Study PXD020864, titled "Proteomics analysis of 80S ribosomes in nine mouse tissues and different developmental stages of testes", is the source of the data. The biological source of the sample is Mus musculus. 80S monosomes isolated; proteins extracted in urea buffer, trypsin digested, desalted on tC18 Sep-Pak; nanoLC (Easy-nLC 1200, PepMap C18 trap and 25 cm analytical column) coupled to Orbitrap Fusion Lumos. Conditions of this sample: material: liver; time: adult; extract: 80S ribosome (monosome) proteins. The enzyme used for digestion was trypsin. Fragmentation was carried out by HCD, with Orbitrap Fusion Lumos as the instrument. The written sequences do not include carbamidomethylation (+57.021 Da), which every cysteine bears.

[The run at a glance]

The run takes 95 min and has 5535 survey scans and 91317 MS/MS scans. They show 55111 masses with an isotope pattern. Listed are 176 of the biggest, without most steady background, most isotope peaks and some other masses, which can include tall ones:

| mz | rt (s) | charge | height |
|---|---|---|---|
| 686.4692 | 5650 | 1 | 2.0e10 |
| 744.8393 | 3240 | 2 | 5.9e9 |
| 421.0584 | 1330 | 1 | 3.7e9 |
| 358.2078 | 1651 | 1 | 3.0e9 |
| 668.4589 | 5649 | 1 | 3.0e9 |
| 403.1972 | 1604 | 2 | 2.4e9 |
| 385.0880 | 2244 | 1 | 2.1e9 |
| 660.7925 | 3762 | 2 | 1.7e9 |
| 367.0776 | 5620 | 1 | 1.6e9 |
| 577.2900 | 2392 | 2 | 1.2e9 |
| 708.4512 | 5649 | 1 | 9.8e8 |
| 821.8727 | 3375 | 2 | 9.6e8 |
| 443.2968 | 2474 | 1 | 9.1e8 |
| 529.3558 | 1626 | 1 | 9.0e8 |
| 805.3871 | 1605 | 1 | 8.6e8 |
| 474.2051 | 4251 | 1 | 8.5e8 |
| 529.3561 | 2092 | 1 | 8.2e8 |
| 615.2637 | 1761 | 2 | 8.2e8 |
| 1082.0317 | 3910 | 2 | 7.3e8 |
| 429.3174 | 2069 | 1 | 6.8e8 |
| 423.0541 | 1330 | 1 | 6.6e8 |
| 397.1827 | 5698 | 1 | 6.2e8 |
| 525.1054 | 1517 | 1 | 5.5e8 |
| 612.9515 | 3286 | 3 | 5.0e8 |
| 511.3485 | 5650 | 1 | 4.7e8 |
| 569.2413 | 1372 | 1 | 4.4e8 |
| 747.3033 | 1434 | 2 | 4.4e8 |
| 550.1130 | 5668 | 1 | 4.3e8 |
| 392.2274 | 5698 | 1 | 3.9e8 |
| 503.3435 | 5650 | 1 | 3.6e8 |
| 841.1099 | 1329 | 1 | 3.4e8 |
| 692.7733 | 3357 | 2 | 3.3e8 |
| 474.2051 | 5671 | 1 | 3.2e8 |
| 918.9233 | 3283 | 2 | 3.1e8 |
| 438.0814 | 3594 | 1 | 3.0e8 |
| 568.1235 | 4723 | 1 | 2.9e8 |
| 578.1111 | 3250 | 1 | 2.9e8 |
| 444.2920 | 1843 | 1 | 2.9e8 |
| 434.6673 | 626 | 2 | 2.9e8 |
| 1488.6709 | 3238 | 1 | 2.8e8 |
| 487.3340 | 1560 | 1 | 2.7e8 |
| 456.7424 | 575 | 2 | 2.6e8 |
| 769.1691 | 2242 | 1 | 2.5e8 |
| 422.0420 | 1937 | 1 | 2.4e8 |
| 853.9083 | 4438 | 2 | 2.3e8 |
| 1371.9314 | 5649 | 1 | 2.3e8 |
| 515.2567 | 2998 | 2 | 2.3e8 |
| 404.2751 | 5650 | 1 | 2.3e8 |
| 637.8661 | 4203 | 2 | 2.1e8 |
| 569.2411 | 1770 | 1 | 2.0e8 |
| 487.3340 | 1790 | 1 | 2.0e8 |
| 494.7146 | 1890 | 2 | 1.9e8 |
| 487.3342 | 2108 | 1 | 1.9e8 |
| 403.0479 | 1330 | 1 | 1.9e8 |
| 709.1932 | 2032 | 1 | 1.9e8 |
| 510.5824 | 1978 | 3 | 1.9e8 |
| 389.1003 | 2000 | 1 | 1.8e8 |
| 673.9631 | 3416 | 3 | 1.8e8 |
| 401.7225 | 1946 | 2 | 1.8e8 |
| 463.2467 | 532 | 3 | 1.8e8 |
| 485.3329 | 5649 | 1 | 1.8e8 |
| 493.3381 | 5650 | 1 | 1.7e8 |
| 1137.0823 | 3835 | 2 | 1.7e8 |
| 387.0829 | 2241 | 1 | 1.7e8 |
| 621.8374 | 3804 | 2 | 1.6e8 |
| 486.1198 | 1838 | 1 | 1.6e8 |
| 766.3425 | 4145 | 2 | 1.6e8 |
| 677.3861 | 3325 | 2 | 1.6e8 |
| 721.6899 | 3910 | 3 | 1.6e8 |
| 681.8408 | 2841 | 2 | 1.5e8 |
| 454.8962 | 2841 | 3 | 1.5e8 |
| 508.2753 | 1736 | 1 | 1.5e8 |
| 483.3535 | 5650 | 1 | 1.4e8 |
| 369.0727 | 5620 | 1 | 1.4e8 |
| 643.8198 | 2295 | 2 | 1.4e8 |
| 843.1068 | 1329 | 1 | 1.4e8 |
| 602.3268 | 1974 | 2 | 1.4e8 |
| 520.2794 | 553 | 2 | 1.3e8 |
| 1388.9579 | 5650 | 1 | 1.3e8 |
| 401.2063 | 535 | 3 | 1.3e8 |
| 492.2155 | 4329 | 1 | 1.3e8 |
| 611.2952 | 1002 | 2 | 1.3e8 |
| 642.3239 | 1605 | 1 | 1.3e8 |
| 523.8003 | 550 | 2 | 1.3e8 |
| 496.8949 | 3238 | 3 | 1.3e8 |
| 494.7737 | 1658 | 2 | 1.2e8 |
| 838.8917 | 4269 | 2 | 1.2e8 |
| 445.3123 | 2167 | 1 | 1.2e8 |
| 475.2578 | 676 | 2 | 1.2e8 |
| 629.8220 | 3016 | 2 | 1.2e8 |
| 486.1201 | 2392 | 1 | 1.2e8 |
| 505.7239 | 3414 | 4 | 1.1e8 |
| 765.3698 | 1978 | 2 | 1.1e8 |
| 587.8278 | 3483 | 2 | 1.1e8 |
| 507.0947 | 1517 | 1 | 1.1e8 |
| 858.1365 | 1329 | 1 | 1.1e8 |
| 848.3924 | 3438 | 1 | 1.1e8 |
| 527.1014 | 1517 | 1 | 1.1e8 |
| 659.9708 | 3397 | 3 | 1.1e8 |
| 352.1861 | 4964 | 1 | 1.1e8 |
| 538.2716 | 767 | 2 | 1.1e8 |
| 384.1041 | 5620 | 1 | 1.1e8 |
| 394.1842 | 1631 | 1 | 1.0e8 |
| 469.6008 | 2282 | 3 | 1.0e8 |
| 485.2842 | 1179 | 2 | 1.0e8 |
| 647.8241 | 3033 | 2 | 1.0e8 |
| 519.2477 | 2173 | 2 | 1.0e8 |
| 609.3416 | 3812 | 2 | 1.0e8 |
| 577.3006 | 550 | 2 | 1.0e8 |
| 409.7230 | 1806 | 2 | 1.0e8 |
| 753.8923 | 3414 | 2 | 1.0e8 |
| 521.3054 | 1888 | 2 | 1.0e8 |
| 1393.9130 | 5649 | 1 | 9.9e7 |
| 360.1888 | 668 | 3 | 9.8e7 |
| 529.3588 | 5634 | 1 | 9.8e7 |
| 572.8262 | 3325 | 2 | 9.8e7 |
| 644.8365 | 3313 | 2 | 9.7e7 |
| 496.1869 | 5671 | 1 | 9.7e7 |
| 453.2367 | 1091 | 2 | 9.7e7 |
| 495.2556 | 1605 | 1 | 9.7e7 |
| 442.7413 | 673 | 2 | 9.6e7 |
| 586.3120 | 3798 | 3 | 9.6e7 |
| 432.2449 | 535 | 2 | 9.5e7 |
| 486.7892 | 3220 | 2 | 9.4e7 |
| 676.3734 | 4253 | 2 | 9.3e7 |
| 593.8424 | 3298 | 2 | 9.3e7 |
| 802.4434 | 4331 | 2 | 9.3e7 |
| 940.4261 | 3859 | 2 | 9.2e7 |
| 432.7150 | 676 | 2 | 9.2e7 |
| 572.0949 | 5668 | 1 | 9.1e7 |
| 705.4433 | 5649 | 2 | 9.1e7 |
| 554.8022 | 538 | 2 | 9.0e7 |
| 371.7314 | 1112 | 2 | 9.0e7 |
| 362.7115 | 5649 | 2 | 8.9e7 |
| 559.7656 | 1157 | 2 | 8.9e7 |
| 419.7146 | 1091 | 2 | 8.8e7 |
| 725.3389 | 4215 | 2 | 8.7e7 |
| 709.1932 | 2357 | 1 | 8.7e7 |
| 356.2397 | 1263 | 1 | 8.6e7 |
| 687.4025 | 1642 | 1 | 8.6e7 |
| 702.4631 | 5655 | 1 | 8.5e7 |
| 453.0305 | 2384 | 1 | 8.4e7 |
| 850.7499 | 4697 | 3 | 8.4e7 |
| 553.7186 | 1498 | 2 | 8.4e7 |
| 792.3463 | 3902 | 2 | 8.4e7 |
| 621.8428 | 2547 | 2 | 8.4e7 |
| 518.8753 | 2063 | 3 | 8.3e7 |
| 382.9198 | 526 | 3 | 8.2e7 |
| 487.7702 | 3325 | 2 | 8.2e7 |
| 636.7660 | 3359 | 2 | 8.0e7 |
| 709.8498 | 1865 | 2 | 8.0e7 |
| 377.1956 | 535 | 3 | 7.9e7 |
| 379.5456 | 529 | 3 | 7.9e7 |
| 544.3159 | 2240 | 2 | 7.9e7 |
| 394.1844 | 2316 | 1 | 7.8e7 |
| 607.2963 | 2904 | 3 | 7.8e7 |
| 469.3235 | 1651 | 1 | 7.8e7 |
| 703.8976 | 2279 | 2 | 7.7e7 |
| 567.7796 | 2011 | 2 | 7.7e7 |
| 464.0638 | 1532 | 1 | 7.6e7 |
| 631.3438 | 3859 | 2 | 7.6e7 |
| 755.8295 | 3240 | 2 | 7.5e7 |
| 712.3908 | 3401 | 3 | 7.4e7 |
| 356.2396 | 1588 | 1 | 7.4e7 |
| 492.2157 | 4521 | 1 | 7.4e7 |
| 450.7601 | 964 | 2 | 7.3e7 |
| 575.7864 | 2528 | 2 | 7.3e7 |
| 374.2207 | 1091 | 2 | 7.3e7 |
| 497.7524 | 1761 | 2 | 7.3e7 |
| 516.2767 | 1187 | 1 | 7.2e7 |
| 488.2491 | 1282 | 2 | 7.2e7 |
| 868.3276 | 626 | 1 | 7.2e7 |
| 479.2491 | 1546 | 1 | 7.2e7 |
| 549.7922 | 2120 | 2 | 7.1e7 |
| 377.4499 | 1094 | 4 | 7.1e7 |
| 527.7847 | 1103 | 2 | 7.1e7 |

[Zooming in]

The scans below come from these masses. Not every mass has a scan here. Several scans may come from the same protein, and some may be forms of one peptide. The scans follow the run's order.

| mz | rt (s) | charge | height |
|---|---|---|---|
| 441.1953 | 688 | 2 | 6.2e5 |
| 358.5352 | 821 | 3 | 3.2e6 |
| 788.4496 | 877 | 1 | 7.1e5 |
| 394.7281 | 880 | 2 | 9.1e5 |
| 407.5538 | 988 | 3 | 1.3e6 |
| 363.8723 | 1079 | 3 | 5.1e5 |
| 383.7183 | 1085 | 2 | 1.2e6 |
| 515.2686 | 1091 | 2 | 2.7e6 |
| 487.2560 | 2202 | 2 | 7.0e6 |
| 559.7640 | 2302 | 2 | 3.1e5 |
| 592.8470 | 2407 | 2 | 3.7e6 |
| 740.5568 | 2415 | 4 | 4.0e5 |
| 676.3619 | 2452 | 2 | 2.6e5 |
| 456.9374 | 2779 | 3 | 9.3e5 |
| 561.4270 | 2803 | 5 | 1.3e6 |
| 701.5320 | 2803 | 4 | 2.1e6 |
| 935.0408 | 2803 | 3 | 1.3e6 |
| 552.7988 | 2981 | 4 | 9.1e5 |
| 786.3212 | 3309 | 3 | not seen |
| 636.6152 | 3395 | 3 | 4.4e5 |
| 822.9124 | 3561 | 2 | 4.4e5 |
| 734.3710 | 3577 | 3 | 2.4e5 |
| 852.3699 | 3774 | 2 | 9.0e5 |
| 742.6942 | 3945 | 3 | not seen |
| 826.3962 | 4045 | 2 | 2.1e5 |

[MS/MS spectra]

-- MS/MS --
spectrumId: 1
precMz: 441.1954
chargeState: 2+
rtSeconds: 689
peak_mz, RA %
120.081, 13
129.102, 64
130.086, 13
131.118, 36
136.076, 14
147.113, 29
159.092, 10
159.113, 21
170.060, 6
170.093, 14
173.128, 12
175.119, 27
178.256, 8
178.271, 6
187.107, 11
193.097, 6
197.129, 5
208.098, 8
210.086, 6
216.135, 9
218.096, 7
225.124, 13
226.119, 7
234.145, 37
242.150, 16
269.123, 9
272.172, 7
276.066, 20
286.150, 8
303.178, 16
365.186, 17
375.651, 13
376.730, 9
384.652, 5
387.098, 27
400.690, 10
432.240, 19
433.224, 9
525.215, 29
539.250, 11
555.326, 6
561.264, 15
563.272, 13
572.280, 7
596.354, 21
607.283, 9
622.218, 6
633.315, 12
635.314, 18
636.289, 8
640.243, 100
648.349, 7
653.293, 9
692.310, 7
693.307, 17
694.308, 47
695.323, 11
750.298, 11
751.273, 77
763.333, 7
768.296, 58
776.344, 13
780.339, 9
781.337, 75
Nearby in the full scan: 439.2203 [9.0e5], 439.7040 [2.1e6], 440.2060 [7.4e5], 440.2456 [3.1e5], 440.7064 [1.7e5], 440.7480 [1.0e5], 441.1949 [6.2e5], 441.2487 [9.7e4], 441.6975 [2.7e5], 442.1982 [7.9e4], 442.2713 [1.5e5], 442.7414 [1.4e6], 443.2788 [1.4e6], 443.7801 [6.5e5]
Assignments: y1 147.113, y2 234.145, y3 365.186, y4 525.215, y5 640.243, y6 768.296, y6(2+) 384.652, b2 242.150, y1-H2O 129.102, y1-NH3 130.086, y2-H2O 216.135, y6-NH3 751.273, y6-H2O(2+) 375.651, b2-NH3 225.124
Putative peptide: LQDCMSK 99%
Source protein: Glutaminase liver isoform, mitochondrial (Gls2, Q571F8)

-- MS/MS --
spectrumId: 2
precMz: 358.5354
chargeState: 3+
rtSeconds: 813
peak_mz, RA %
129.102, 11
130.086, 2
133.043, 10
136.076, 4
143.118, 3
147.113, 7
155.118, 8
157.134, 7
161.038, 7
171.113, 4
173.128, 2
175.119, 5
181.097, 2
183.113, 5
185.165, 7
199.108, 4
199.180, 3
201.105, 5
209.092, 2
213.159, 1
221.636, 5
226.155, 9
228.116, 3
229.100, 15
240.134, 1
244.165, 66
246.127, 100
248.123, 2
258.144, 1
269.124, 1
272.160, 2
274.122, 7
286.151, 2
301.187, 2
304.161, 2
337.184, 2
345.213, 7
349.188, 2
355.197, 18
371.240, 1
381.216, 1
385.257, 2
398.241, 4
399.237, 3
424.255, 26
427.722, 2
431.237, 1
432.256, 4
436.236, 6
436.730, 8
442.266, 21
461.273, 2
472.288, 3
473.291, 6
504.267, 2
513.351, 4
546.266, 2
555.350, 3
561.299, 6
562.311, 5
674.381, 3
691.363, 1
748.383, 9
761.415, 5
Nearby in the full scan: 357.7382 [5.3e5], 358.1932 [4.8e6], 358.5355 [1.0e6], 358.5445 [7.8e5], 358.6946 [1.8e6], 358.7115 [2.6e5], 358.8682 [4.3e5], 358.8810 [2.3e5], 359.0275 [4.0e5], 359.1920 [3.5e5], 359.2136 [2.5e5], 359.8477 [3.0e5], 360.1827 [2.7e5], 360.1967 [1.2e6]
Assignments: y1 175.119, y2 304.161, y3 432.256, y4 561.299, y5 674.381, y6 761.415, y2-H2O 286.151, y7-H2O(2+) 436.236, y7-NH3(2+) 436.730, a2 157.134
Putative peptide: ALQSIEKER 90%
Source protein: Transmembrane protein 205 (Tmem205, Q91XE8)

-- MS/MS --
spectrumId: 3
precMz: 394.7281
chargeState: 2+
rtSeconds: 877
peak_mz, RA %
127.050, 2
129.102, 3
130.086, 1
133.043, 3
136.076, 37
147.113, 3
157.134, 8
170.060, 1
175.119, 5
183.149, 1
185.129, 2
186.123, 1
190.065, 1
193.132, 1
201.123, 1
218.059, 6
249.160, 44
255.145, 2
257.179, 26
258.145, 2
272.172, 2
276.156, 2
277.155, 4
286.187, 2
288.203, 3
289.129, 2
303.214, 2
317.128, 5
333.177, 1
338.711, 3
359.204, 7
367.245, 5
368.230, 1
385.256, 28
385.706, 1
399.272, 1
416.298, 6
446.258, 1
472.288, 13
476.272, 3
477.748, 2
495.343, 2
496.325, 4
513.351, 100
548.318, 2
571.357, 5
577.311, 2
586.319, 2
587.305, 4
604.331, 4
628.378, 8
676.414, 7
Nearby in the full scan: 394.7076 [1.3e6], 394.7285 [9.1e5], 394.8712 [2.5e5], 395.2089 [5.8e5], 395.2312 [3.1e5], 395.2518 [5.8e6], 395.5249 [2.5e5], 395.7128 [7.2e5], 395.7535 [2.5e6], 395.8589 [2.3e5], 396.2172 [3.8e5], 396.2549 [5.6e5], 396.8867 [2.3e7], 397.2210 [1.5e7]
Against scan 2, this peptide measures about 285.14 Da lighter. Shifted by that mass: scan 2's y3 to 147.113 (y1 here), y4 to 276.156 (y2 here), y6 to 476.272 (y4 here).
Assignments: y1 147.113, y2 276.156, y4 476.272, y5 604.331, b2 185.129, y1-H2O 129.102, y1-NH3 130.086, y2-H2O 258.145, y5-H2O 586.319, y5-NH3 587.305, a2 157.134
Putative peptide: ALQSIEK 90%
Source protein: Transmembrane protein 205 (Tmem205, Q91XE8)

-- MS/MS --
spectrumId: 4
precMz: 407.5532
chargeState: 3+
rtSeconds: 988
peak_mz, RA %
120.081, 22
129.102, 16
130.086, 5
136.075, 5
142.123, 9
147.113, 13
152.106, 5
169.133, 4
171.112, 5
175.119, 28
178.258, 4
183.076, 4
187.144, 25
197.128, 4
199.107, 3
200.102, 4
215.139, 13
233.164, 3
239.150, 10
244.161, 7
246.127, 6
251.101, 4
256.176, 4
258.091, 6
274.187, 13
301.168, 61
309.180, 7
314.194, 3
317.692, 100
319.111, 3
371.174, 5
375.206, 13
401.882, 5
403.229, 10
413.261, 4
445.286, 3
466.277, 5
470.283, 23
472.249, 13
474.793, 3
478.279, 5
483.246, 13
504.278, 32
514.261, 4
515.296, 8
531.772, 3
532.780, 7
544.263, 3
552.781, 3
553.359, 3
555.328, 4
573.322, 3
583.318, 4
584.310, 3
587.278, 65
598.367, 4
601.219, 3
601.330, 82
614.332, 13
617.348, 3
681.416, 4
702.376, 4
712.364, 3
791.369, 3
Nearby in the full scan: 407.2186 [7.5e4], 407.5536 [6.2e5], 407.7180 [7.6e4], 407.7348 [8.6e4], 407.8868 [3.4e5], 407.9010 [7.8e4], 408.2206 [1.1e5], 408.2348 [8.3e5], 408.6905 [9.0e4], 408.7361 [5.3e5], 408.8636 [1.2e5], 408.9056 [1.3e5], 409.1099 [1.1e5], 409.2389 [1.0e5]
Assignments: y1 175.119, y4(2+) 244.161, y5(2+) 317.692, y6(2+) 375.206, y8(2+) 483.246, b2 256.176, b4 472.249, b5 587.278, b7 791.369, y2-NH3 314.194, y3-NH3 413.261, y4-NH3 470.283, y5-NH3 617.348, y5-NH3(2+) 309.180, y9-NH3(2+) 552.781, b2-NH3 239.150, b2-NH3(2+) 120.081, precursor-NH3(3+) 401.882
Putative peptide: VRTDDFGVRR 99%
Source protein: Sarcosine dehydrogenase, mitochondrial (Sardh, Q99LB7)

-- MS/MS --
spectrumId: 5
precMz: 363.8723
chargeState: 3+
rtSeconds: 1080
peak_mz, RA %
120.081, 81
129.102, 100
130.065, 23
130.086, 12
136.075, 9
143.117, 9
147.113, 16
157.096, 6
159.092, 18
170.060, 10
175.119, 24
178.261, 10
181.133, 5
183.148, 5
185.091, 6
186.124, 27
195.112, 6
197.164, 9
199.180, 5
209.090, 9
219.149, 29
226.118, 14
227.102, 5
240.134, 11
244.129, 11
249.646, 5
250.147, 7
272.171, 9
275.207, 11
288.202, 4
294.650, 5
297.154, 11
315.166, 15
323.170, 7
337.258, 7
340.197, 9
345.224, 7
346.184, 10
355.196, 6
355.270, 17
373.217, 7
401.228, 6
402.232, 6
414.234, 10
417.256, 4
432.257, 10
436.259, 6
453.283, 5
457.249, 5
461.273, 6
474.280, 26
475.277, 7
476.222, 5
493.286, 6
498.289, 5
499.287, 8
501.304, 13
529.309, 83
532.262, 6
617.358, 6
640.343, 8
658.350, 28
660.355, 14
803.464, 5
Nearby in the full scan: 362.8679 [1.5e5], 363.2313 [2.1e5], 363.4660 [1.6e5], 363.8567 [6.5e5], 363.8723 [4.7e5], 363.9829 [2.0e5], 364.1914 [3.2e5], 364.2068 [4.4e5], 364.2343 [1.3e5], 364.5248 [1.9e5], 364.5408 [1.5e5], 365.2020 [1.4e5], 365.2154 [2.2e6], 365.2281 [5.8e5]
Assignments: y1 175.119, y2 288.202, y3 345.224, y5 529.309, b4 432.257, b6 658.350, b6-H2O 640.343, a2 219.149, internal-GKE-H2O 297.154, internal-GKE 315.166, internal-KEP 355.196, internal-VGKE 414.234, imm(F) 120.081
Putative peptide: FVGKEPSGLR 99%
Source protein: Glutaminase liver isoform, mitochondrial (Gls2, Q571F8)

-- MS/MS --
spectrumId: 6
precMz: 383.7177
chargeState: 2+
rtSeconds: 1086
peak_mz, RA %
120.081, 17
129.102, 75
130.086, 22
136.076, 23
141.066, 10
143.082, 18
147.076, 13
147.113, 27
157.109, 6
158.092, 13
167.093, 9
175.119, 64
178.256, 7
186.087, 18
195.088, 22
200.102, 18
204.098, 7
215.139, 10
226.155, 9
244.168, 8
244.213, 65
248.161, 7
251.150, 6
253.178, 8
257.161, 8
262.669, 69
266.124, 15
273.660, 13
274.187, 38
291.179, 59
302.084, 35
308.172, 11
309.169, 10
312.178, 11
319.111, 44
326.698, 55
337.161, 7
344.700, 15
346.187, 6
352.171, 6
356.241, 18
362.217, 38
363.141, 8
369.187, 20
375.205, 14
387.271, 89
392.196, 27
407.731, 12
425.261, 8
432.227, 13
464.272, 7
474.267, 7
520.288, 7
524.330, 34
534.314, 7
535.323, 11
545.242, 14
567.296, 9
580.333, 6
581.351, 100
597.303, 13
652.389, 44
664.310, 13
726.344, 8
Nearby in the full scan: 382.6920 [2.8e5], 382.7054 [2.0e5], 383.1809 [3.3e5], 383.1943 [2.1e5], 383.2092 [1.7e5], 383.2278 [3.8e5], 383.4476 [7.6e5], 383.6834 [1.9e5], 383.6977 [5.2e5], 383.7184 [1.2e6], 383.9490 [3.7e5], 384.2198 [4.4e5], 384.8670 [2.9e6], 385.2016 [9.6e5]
Assignments: y1 175.119, y2 274.187, y3 387.271, y4 524.330, y4(2+) 262.669, y5 581.351, y5(2+) 291.179, y6 652.389, y6(2+) 326.698, b2 186.087, y1-H2O 157.109, y2-NH3 257.161, a2 158.092, precursor-NH3(2+) 375.205, internal-GH-CO 167.093, internal-GH 195.088, internal-HL 251.150, internal-AGH 266.124, internal-GHL 308.172
Putative peptide: (carb)-AAGHLVR 90%
Source protein: Sarcosine dehydrogenase, mitochondrial (Sardh, Q99LB7) (or a close relative)

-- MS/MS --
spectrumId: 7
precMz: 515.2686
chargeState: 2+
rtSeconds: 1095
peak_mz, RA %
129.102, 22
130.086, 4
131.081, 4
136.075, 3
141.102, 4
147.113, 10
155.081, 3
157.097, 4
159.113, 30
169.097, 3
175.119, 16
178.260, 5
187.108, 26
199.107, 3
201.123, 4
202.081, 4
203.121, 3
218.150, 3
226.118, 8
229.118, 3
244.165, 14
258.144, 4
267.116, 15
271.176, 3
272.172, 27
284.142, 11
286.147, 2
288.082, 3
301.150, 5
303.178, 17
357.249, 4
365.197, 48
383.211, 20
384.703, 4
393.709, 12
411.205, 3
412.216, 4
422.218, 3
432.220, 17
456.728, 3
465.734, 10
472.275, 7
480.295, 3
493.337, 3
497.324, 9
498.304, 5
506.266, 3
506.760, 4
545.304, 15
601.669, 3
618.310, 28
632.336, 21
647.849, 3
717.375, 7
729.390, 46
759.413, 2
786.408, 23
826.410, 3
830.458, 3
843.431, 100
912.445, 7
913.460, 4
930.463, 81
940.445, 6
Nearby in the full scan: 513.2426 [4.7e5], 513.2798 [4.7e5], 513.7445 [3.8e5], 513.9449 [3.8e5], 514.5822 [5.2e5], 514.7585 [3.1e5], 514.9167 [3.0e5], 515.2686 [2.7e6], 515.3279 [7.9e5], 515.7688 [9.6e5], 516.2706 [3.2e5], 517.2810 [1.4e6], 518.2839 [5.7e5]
Assignments: y1 175.119, y2 303.178, y3 432.220, y4 545.304, y5 632.336, y6 729.390, y6(2+) 365.197, y7 786.408, y7(2+) 393.709, y8 843.431, y8(2+) 422.218, y9 930.463, y9(2+) 465.734, b2 187.108, b4 301.150, y7-H2O(2+) 384.703, y8-NH3 826.410, y9-H2O 912.445, y9-H2O(2+) 456.728, b2-H2O 169.097, b3-H2O 226.118, a2 159.113, precursor-H2O(2+) 506.266, precursor-NH3(2+) 506.760, internal-GP 155.081, internal-SL 201.123, internal-SGG 202.081
Putative peptide: VSGGPSLEQR 99%
Source protein: Eukaryotic translation initiation factor 3 subunit L (Eif3l, Q8QZY1)

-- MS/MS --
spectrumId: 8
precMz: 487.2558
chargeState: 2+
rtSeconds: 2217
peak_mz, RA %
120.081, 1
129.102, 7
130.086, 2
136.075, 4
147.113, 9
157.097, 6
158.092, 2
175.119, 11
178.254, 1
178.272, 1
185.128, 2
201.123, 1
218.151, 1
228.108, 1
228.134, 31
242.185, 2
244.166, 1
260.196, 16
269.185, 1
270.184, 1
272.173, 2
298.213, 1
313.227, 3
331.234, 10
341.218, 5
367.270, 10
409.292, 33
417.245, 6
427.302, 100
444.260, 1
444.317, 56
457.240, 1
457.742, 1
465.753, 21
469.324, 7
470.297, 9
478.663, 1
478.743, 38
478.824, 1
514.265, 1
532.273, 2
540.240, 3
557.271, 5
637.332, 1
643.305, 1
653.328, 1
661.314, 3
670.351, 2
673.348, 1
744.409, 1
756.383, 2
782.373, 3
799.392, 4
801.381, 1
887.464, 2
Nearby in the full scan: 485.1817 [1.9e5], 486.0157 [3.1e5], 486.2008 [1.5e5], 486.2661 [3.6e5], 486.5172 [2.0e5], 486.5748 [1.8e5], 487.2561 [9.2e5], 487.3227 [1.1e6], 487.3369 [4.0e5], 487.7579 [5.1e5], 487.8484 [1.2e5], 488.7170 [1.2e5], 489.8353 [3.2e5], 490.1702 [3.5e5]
Assignments: y1 175.119, y3 417.245, y4 532.273, y5 661.314, b1 157.097, b4 557.271, b5 670.351, b6 799.392, y1-NH3 158.092, y4-H2O 514.265, y5-H2O 643.305, b4-NH3 540.240, b5-NH3 653.328, b6-NH3 782.373, a1 129.102, precursor-NH3(2+) 478.743
Putative peptide: (carb)-LREDLER 70%; else something else 30%
Source protein: Small ribosomal subunit protein uS13 (Rps18, P62270), if the peptide is right

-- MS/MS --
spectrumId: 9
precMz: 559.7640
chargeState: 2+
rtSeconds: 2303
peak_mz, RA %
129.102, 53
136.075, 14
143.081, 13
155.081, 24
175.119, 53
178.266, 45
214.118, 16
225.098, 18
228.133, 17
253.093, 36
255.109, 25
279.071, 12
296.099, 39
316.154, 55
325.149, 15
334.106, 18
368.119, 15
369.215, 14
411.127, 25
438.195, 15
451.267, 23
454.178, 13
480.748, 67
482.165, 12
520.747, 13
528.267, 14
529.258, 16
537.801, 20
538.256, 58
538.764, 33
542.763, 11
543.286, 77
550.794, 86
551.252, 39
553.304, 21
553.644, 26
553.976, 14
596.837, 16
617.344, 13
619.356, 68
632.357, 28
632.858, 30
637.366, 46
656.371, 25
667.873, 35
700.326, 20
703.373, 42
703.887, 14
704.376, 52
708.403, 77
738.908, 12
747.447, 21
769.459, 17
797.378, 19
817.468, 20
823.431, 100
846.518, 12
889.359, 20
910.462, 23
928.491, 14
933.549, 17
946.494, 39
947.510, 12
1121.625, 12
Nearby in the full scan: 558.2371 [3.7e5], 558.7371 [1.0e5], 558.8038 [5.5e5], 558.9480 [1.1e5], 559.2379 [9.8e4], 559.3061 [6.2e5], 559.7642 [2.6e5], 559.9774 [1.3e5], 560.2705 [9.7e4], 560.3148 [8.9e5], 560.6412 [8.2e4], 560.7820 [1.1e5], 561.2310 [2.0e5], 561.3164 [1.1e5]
Assignments: y1 175.119, y3 451.267, y5 637.366, y6 708.403, y7 823.431, y8(2+) 480.748, b2 296.099, b3 411.127, b4 482.165, y5-H2O 619.356, precursor-NH3(2+) 551.252, imm(Y) 136.075
Putative peptide: (carb)-DHDASVYLR 80%; else something else 20%
Source protein: Sarcosine dehydrogenase, mitochondrial (Sardh, Q99LB7), if the peptide is right

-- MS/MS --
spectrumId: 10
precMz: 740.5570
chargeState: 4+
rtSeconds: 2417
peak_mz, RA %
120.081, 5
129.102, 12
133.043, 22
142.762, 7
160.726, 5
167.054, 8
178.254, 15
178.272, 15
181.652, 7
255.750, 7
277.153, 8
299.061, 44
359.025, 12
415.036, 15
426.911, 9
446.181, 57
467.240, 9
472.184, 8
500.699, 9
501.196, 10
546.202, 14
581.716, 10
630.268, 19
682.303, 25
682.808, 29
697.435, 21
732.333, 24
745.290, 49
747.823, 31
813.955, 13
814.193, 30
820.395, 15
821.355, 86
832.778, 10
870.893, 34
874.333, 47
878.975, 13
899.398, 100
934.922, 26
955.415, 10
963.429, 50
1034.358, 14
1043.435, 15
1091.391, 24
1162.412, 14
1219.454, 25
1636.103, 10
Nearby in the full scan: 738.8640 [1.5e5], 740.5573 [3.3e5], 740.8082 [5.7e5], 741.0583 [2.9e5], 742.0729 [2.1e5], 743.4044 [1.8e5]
Assignments: y6 820.395, y11(2+) 682.303, y12(2+) 747.823, y13(2+) 821.355, y14(2+) 870.893, y15(2+) 899.398, y16(2+) 934.922, y17(2+) 963.429, y18(2+) 1043.435, b3 446.181, b5 630.268, b6 745.290, b7 874.333, b8 1034.358, b9 1091.391, b9(2+) 546.202, b10 1162.412, b10(2+) 581.716, b11 1219.454, y1-H2O 129.102, imm(F) 120.081, imm(C(cam)) 133.043, y11(2+) isotope 682.808
Putative peptide: RECPSDECGAGVFMGSHFDRHYCGK 99%
Source protein: Ubiquitin-ribosomal protein eS31 fusion protein (Rps27a, P62983)

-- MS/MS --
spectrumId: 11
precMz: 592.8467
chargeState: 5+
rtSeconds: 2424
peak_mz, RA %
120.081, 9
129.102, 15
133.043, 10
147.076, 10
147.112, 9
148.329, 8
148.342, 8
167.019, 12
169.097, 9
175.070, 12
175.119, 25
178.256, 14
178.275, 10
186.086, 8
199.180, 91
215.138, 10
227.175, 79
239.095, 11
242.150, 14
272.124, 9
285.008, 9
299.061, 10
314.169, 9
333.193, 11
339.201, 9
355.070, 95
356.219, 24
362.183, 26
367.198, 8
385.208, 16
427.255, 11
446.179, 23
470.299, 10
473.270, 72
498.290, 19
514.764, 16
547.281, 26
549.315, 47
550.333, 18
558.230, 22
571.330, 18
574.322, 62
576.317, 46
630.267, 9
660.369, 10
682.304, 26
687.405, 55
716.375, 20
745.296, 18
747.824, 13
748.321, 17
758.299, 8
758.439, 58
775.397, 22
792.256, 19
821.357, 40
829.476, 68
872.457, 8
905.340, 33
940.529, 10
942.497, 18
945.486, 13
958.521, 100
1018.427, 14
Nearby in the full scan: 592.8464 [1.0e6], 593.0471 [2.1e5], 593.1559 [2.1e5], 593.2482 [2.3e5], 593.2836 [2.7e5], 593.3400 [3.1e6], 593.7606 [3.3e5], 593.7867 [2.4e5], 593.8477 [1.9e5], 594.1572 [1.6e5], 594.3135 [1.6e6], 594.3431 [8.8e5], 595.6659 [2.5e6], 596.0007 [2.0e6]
Assignments: y1 147.112, y11(2+) 682.304, y12(2+) 747.824, y13(2+) 821.357, b3 446.179, b4(2+) 272.124, b5 630.267, b6 745.296, y1-H2O 129.102, imm(F) 120.081, imm(C(cam)) 133.043, y12(2+) isotope 748.321
Putative peptide: RECPSDECGAGVFMGSHFDRHYCGK isolated at M+1 90%
Source protein: Ubiquitin-ribosomal protein eS31 fusion protein (Rps27a, P62983)

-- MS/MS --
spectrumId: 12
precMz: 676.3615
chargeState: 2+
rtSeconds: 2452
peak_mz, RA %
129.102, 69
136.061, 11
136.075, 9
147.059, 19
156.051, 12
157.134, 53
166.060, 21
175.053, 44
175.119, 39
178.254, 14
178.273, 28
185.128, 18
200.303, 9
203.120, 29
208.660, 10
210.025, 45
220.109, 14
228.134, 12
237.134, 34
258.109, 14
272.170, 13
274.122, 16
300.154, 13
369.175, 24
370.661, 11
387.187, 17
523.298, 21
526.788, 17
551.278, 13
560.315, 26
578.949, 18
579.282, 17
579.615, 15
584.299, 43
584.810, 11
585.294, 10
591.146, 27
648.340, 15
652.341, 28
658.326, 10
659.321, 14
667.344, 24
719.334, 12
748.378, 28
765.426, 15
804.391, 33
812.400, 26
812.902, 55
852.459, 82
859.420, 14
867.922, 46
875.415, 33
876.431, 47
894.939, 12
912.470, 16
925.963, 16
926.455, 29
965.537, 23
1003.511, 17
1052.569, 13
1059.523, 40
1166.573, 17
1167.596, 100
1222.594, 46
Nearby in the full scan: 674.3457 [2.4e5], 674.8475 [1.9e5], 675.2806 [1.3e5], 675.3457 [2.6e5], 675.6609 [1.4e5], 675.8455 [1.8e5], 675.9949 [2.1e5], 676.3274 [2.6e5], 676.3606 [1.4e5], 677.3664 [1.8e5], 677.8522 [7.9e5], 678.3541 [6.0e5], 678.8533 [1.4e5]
Assignments: y1 175.119, y4 523.298, y5 652.341, y6 765.426, y7 852.459, y8 965.537, y9 1052.569, y9(2+) 526.788, y10 1167.596, y10(2+) 584.299, b2 185.128, b3 300.154, b4 387.187, b4-H2O 369.175, a2 157.134, imm(Y) 136.075
Putative peptide: AIDSLSIEKGYR 99%
Source protein: Sarcosine dehydrogenase, mitochondrial (Sardh, Q99LB7)

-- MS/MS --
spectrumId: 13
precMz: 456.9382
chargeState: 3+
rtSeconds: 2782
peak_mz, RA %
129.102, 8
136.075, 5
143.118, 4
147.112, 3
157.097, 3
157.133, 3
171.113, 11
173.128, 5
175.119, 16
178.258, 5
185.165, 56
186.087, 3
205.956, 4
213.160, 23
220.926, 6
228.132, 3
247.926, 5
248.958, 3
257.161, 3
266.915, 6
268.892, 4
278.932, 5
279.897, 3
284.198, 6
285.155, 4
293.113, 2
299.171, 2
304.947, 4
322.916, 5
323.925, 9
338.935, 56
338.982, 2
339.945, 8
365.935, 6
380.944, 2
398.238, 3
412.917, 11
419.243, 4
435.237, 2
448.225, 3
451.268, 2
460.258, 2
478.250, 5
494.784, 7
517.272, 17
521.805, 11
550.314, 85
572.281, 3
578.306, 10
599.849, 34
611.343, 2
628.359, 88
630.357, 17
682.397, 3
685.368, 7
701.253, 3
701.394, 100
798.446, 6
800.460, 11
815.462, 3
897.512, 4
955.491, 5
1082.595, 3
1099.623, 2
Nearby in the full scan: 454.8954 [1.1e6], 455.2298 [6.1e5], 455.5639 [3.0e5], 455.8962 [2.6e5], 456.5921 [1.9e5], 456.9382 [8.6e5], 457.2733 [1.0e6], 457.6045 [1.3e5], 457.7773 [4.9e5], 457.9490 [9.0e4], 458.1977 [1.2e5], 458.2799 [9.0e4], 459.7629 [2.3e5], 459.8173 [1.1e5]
Assignments: y1 175.119, y3 460.258, y9(2+) 521.805, y10 1099.623, y10(2+) 550.314, y11(2+) 599.849, y12(2+) 628.359, y12(3+) 419.243, b2 171.113, y4-NH3 572.281, y5-NH3 685.368, y6-NH3 798.446, y7-NH3 897.512, y10-NH3 1082.595, a2 143.118, internal-GGA 186.087, internal-GAV 228.132, internal-VGGA 285.155
Putative peptide: LGVGGAVLLERER 99%
Source protein: Sarcosine dehydrogenase, mitochondrial (Sardh, Q99LB7)
Looks chimeric with: LVALNLDR (2+, m/z 457.28): b2 213.160, b3 284.198, y4 517.272, y5 630.357, y6 701.394, y7 800.460

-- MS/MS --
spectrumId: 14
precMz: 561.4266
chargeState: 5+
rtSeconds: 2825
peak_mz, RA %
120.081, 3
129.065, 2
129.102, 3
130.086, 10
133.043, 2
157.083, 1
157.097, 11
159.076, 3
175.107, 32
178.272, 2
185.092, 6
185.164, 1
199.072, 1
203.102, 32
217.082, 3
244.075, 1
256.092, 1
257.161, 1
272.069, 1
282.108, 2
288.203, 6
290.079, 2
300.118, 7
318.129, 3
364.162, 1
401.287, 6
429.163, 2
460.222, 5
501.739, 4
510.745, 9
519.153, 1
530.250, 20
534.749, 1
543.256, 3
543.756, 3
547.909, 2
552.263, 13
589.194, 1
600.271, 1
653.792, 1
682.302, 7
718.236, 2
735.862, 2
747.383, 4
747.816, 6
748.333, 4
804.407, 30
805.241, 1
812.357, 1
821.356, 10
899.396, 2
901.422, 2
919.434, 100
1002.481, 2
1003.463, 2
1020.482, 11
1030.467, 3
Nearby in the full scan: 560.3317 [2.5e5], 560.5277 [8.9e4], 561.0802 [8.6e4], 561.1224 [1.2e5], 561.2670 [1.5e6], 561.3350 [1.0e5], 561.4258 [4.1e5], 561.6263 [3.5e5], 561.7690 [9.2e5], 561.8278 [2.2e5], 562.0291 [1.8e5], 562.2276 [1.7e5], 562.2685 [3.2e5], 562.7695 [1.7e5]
Against scan 10, this peptide measures about 156.10 Da lighter. The peaks in common include scan 10's y11(2+), y12(2+), y13(2+) and y15(2+). Shifted by that mass: that scan's b3 to 290.079 (b2 here), b6 to 589.194 (b5 here), b7 to 718.236 (b6 here).
Assignments: y3 364.162, y10(2+) 653.792, y11(2+) 682.302, y12(2+) 747.816, y13(2+) 821.356, y13(3+) 547.909, y15(2+) 899.396, b2 290.079, b5 589.194, b6 718.236, y1-H2O 129.102, y1-NH3 130.086, y13-H2O(2+) 812.357, b2-H2O 272.069, imm(F) 120.081, imm(C(cam)) 133.043
Putative peptide: ECPSDECGAGVFMGSHFDRHYCGK 90%
Source protein: Ubiquitin-ribosomal protein eS31 fusion protein (Rps27a, P62983)

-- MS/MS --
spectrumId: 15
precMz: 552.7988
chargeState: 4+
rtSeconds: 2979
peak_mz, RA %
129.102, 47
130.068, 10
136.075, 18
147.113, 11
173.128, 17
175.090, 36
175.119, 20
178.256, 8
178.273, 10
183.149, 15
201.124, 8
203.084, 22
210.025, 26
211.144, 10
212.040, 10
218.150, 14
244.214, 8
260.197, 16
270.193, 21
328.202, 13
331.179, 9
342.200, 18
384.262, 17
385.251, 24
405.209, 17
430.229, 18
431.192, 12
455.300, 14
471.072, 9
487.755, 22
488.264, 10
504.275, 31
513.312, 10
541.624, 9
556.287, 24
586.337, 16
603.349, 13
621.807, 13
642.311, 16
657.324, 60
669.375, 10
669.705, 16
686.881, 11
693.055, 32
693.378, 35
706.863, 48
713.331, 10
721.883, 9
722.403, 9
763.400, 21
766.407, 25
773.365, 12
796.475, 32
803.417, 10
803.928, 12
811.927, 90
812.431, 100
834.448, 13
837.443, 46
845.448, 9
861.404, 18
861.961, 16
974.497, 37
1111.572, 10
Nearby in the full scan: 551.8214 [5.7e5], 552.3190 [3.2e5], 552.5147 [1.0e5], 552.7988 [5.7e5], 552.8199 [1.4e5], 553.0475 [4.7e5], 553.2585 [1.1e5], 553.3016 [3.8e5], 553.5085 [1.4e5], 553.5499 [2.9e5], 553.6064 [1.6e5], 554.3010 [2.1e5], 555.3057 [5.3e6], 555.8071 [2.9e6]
Assignments: y1 175.119, y3 405.209, y4 504.275, y5 603.349, y6 766.407, y7 837.443, y8 974.497, y8(2+) 487.755, y9 1111.572, y9(2+) 556.287, y10(2+) 621.807, y11(2+) 657.324, y12(2+) 706.863, y13(2+) 763.400, y14(2+) 811.927, y14(3+) 541.624, y18(3+) 669.375, y19(3+) 693.055, b2 203.084, b6 586.337, b7(2+) 342.200, b8 796.475, b14(2+) 721.883, b15(2+) 803.417, a2 175.090, internal-VT-CO 173.128, internal-PL-CO 183.149, internal-VT 201.124, internal-PL 211.144, internal-GVKV 384.262, imm(Y) 136.075, y18(3+) isotope 669.705, y14(2+) isotope 812.431
Putative peptide: MAGVKVPLVAMHHAYVVTER 99%
Source protein: Sarcosine dehydrogenase, mitochondrial (Sardh, Q99LB7)

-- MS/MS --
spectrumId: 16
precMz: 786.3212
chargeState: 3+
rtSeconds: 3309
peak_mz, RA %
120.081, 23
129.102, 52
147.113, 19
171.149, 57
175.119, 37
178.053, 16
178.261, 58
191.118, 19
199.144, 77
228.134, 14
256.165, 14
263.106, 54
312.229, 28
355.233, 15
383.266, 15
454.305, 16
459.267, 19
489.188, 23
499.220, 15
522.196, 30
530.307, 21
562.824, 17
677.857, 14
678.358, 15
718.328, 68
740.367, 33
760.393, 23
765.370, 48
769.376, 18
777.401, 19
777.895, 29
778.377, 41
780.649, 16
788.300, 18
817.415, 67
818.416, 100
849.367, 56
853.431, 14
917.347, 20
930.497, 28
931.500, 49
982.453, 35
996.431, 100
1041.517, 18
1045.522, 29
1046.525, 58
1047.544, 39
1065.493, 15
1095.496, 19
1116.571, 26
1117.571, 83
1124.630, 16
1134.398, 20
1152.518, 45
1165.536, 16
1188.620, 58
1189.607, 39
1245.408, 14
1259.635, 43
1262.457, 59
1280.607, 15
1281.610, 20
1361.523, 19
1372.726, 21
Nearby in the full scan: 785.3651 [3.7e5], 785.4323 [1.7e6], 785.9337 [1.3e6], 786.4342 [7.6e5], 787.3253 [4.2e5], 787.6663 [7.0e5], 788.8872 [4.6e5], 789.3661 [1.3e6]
Assignments: y1 175.119, y6 718.328, y7 849.367, y8 996.431, y9 1095.496, y10 1152.518, b3 489.188, b6 788.300, b7 917.347, b9 1134.398, b11 1262.457, b12 1361.523, precursor-NH3(3+) 780.649, internal-AGV 228.134, imm(F) 120.081
Putative peptide: (carb)-RECPSDECGAGVFMGSHFDR 75%; else something else 25%
Source protein: Ubiquitin-ribosomal protein eS31 fusion protein (Rps27a, P62983), if the peptide is right

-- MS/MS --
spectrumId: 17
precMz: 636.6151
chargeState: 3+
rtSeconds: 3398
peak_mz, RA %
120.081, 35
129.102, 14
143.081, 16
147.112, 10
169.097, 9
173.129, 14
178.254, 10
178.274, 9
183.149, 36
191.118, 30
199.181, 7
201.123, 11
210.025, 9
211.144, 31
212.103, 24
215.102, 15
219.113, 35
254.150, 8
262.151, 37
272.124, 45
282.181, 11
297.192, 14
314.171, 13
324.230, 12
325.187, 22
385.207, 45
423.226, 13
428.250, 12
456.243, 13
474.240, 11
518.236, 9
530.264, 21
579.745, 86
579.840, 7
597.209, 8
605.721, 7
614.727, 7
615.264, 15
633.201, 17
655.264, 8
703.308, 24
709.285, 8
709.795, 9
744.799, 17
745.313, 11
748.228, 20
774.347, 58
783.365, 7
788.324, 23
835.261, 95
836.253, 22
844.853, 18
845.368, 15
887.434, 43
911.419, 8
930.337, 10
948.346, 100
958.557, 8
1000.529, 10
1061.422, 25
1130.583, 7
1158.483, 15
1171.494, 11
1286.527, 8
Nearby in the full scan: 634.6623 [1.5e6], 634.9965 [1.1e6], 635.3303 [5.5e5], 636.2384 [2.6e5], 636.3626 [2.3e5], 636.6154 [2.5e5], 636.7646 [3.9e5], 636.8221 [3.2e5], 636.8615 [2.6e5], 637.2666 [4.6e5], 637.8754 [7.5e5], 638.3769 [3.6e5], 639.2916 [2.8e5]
Assignments: y2 262.151, y5 655.264, y6 783.365, y7 911.419, y9 1171.494, y10 1286.527, y11(2+) 709.285, y12(2+) 744.799, y13(2+) 788.324, y14(2+) 844.853, b2 219.113, a2 191.118, imm(F) 120.081
Putative peptide: FALSAMDMEQKDYDSR isolated at M+1 99%
Source protein: Glutaminase liver isoform, mitochondrial (Gls2, Q571F8)

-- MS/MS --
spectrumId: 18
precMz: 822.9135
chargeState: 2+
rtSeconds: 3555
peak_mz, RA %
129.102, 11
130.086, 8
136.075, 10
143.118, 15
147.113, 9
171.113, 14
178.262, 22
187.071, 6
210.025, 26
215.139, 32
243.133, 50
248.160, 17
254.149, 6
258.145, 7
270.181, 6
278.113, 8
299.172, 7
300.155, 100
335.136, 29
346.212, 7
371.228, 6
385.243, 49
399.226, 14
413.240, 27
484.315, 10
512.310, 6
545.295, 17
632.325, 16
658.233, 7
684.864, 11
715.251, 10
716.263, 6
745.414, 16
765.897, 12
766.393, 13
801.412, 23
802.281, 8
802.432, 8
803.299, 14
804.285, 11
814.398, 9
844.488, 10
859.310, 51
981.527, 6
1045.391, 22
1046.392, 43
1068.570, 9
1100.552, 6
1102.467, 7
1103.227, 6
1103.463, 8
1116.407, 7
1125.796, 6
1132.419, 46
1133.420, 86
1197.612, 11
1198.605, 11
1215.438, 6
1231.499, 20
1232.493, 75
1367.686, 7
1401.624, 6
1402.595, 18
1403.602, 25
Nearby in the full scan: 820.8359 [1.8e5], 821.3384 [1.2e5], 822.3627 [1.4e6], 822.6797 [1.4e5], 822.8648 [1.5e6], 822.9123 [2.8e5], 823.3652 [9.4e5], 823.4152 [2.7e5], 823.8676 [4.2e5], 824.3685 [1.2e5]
Assignments: y1 147.113, y2 248.160, y5 545.295, y6 632.325, y7 745.414, y8 844.488, y9 981.527, y10 1068.570, y14(2+) 765.897, b2 278.113, b3 335.136, b10 1100.552, b11 1197.612, y1-H2O 129.102, y1-NH3 130.086, precursor-NH3(2+) 814.398, imm(Y) 136.075, y14(2+) isotope 766.393
Putative peptide: (carb)-AYGIESHVLSPAETK 85%; else something else 15%
Source protein: Sarcosine dehydrogenase, mitochondrial (Sardh, Q99LB7)

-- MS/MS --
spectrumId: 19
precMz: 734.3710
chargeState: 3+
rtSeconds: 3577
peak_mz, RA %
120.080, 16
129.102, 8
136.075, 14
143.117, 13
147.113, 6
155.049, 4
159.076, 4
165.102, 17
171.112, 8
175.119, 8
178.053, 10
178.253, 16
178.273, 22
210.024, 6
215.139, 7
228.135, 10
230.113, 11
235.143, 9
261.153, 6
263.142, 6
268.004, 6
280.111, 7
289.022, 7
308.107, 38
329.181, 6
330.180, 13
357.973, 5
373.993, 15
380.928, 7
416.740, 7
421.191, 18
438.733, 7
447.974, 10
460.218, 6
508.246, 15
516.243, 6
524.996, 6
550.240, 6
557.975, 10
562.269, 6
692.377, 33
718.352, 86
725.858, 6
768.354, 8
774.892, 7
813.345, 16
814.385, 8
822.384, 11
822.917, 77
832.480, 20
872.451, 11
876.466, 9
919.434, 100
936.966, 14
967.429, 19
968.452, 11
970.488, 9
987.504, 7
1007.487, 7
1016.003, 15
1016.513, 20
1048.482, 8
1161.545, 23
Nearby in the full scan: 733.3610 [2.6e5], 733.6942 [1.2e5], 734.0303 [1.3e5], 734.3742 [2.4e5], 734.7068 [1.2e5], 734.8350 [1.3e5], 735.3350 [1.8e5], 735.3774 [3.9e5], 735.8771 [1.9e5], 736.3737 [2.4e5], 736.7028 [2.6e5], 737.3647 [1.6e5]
Assignments: y1 175.119, y6 832.480, y6(2+) 416.740, y14(2+) 822.917, y15(2+) 872.451, y16(2+) 936.966, y17(2+) 987.504, y18(2+) 1016.003, b2 171.112, b3 228.135, b4 329.181, y18-NH3(2+) 1007.487, a2 143.117, imm(F) 120.080, imm(Y) 136.075, y18(2+) isotope 1016.513
Putative peptide: GLGTEVPGNFQGPDPYRQLR 90%
Source protein: Transmembrane protein 205 (Tmem205, Q91XE8)

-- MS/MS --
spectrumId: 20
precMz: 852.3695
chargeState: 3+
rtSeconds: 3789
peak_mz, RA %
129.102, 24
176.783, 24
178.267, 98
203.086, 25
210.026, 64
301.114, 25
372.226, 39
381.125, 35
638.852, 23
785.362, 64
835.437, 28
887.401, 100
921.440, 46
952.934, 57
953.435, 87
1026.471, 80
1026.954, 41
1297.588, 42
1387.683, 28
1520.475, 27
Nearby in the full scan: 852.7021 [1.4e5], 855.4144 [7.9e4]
Assignments: y8 921.440, y11 1297.588, y14(2+) 785.362, y16(2+) 887.401, y17(2+) 952.934, y18(2+) 1026.471, b2 203.086, internal-GNE 301.114, y17(2+) isotope 953.435
Putative peptide: MAGNEFMGFSNATFQSEKETGDR isolated at M+1 90%
Source protein: Glutaminase liver isoform, mitochondrial (Gls2, Q571F8)

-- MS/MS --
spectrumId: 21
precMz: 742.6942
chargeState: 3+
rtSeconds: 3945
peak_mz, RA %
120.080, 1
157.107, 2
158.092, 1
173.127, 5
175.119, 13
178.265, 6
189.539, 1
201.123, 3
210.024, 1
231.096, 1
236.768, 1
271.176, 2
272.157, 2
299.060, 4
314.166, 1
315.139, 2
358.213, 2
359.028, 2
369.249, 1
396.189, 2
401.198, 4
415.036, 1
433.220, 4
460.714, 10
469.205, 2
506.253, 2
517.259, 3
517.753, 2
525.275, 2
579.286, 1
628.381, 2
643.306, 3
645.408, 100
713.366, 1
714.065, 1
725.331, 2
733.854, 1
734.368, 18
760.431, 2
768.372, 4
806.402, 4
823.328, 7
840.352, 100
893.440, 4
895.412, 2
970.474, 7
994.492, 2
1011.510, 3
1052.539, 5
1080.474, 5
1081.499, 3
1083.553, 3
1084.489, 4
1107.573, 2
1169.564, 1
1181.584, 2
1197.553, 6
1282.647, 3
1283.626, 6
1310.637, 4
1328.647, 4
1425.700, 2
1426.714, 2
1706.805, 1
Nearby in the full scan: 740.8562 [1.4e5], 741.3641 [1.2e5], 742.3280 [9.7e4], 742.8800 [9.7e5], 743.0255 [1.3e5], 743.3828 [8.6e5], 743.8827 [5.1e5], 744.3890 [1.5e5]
Assignments: y1 175.119, y4 579.286, y7 895.412, y9 1080.474, b2 315.139, b4 525.275, b6(2+) 396.189, b7(2+) 460.714, b8(2+) 517.259, y1-H2O 157.107, y1-NH3 158.092, imm(F) 120.080
Putative peptide: (carb)-RDPLHEELLGQGCVFQER 35%; else something else 65%
Source protein: Sarcosine dehydrogenase, mitochondrial (Sardh, Q99LB7), if the peptide is right

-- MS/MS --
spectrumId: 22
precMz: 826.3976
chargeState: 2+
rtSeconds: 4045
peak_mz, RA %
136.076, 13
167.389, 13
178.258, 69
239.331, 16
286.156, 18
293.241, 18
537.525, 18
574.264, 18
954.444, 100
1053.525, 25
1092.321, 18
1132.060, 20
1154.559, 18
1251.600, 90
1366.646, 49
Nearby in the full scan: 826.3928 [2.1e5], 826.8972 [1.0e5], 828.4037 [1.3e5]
Assignments: y8 954.444, y9 1053.525, y10 1154.559, y11 1251.600, y12 1366.646, b2 286.156
Putative peptide: VWDPTVGNSLCTFR 90%
Source protein: Peroxisomal targeting signal 2 receptor (Pex7, P97865)

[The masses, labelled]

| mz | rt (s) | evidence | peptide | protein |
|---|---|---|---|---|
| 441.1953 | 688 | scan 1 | LQDCMSK | Gls2 |
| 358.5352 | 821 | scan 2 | ALQSIEKER | Tmem205 |
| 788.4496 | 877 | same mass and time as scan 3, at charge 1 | ALQSIEK | Tmem205 |
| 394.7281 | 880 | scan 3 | ALQSIEK | Tmem205 |
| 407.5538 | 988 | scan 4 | VRTDDFGVRR | Sardh |
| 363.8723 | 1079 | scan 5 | FVGKEPSGLR | Gls2 |
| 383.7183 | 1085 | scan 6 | (carb)-AAGHLVR | Sardh (or a close relative) |
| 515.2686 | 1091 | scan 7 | VSGGPSLEQR | Eif3l |
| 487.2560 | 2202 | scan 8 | (carb)-LREDLER (uncertain) | Rps18, if the peptide is right |
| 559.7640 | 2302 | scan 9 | (carb)-DHDASVYLR (uncertain) | Sardh, if the peptide is right |
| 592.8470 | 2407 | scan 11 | RECPSDECGAGVFMGSHFDRHYCGK isolated at M+1 | Rps27a |
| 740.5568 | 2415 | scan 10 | RECPSDECGAGVFMGSHFDRHYCGK | Rps27a |
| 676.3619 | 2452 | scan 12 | AIDSLSIEKGYR | Sardh |
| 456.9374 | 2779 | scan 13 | LGVGGAVLLERER | Sardh |
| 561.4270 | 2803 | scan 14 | ECPSDECGAGVFMGSHFDRHYCGK | Rps27a |
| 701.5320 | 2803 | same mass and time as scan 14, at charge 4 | ECPSDECGAGVFMGSHFDRHYCGK | Rps27a |
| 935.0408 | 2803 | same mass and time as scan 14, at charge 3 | ECPSDECGAGVFMGSHFDRHYCGK | Rps27a |
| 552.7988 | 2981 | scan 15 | MAGVKVPLVAMHHAYVVTER | Sardh |
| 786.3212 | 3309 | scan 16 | (carb)-RECPSDECGAGVFMGSHFDR (uncertain) | Rps27a, if the peptide is right |
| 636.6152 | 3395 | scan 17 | FALSAMDMEQKDYDSR isolated at M+1 | Gls2 |
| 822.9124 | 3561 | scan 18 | (carb)-AYGIESHVLSPAETK | Sardh |
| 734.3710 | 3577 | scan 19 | GLGTEVPGNFQGPDPYRQLR | Tmem205 |
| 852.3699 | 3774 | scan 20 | MAGNEFMGFSNATFQSEKETGDR isolated at M+1 | Gls2 |
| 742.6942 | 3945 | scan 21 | (carb)-RDPLHEELLGQGCVFQER (only a guess) | Sardh, if the peptide is right |
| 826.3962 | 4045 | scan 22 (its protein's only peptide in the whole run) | VWDPTVGNSLCTFR | Pex7 (rests on one peptide) |

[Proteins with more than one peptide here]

- Scans 1, 5, 17 and 20: 4 peptides of Glutaminase liver isoform, mitochondrial (Gls2, Q571F8). These scans cover residues 108-114, 241-250, 298-320 and 505-520 of its 602 residues.
- Scans 2, 3 and 19: 3 peptides of Transmembrane protein 205 (Tmem205, Q91XE8). These scans cover residues 116-144 of its 189 residues.
- Scans 4, 6, 12, 13, 15 and 18: 6 peptides of Sarcosine dehydrogenase, mitochondrial (Sardh, Q99LB7). These scans cover residues 89-101, 175-189, 243-252, 282-301, 718-724 and 768-779 of its 919 residues. 1 of the peptides could also come from a close relative. Scans 9 and 21 may belong here too.
- Scans 10, 11 and 14: 2 peptides of Ubiquitin-ribosomal protein eS31 fusion protein (Rps27a, P62983). These scans cover residues 119-143 of its 156 residues. Scan 16 may belong here too.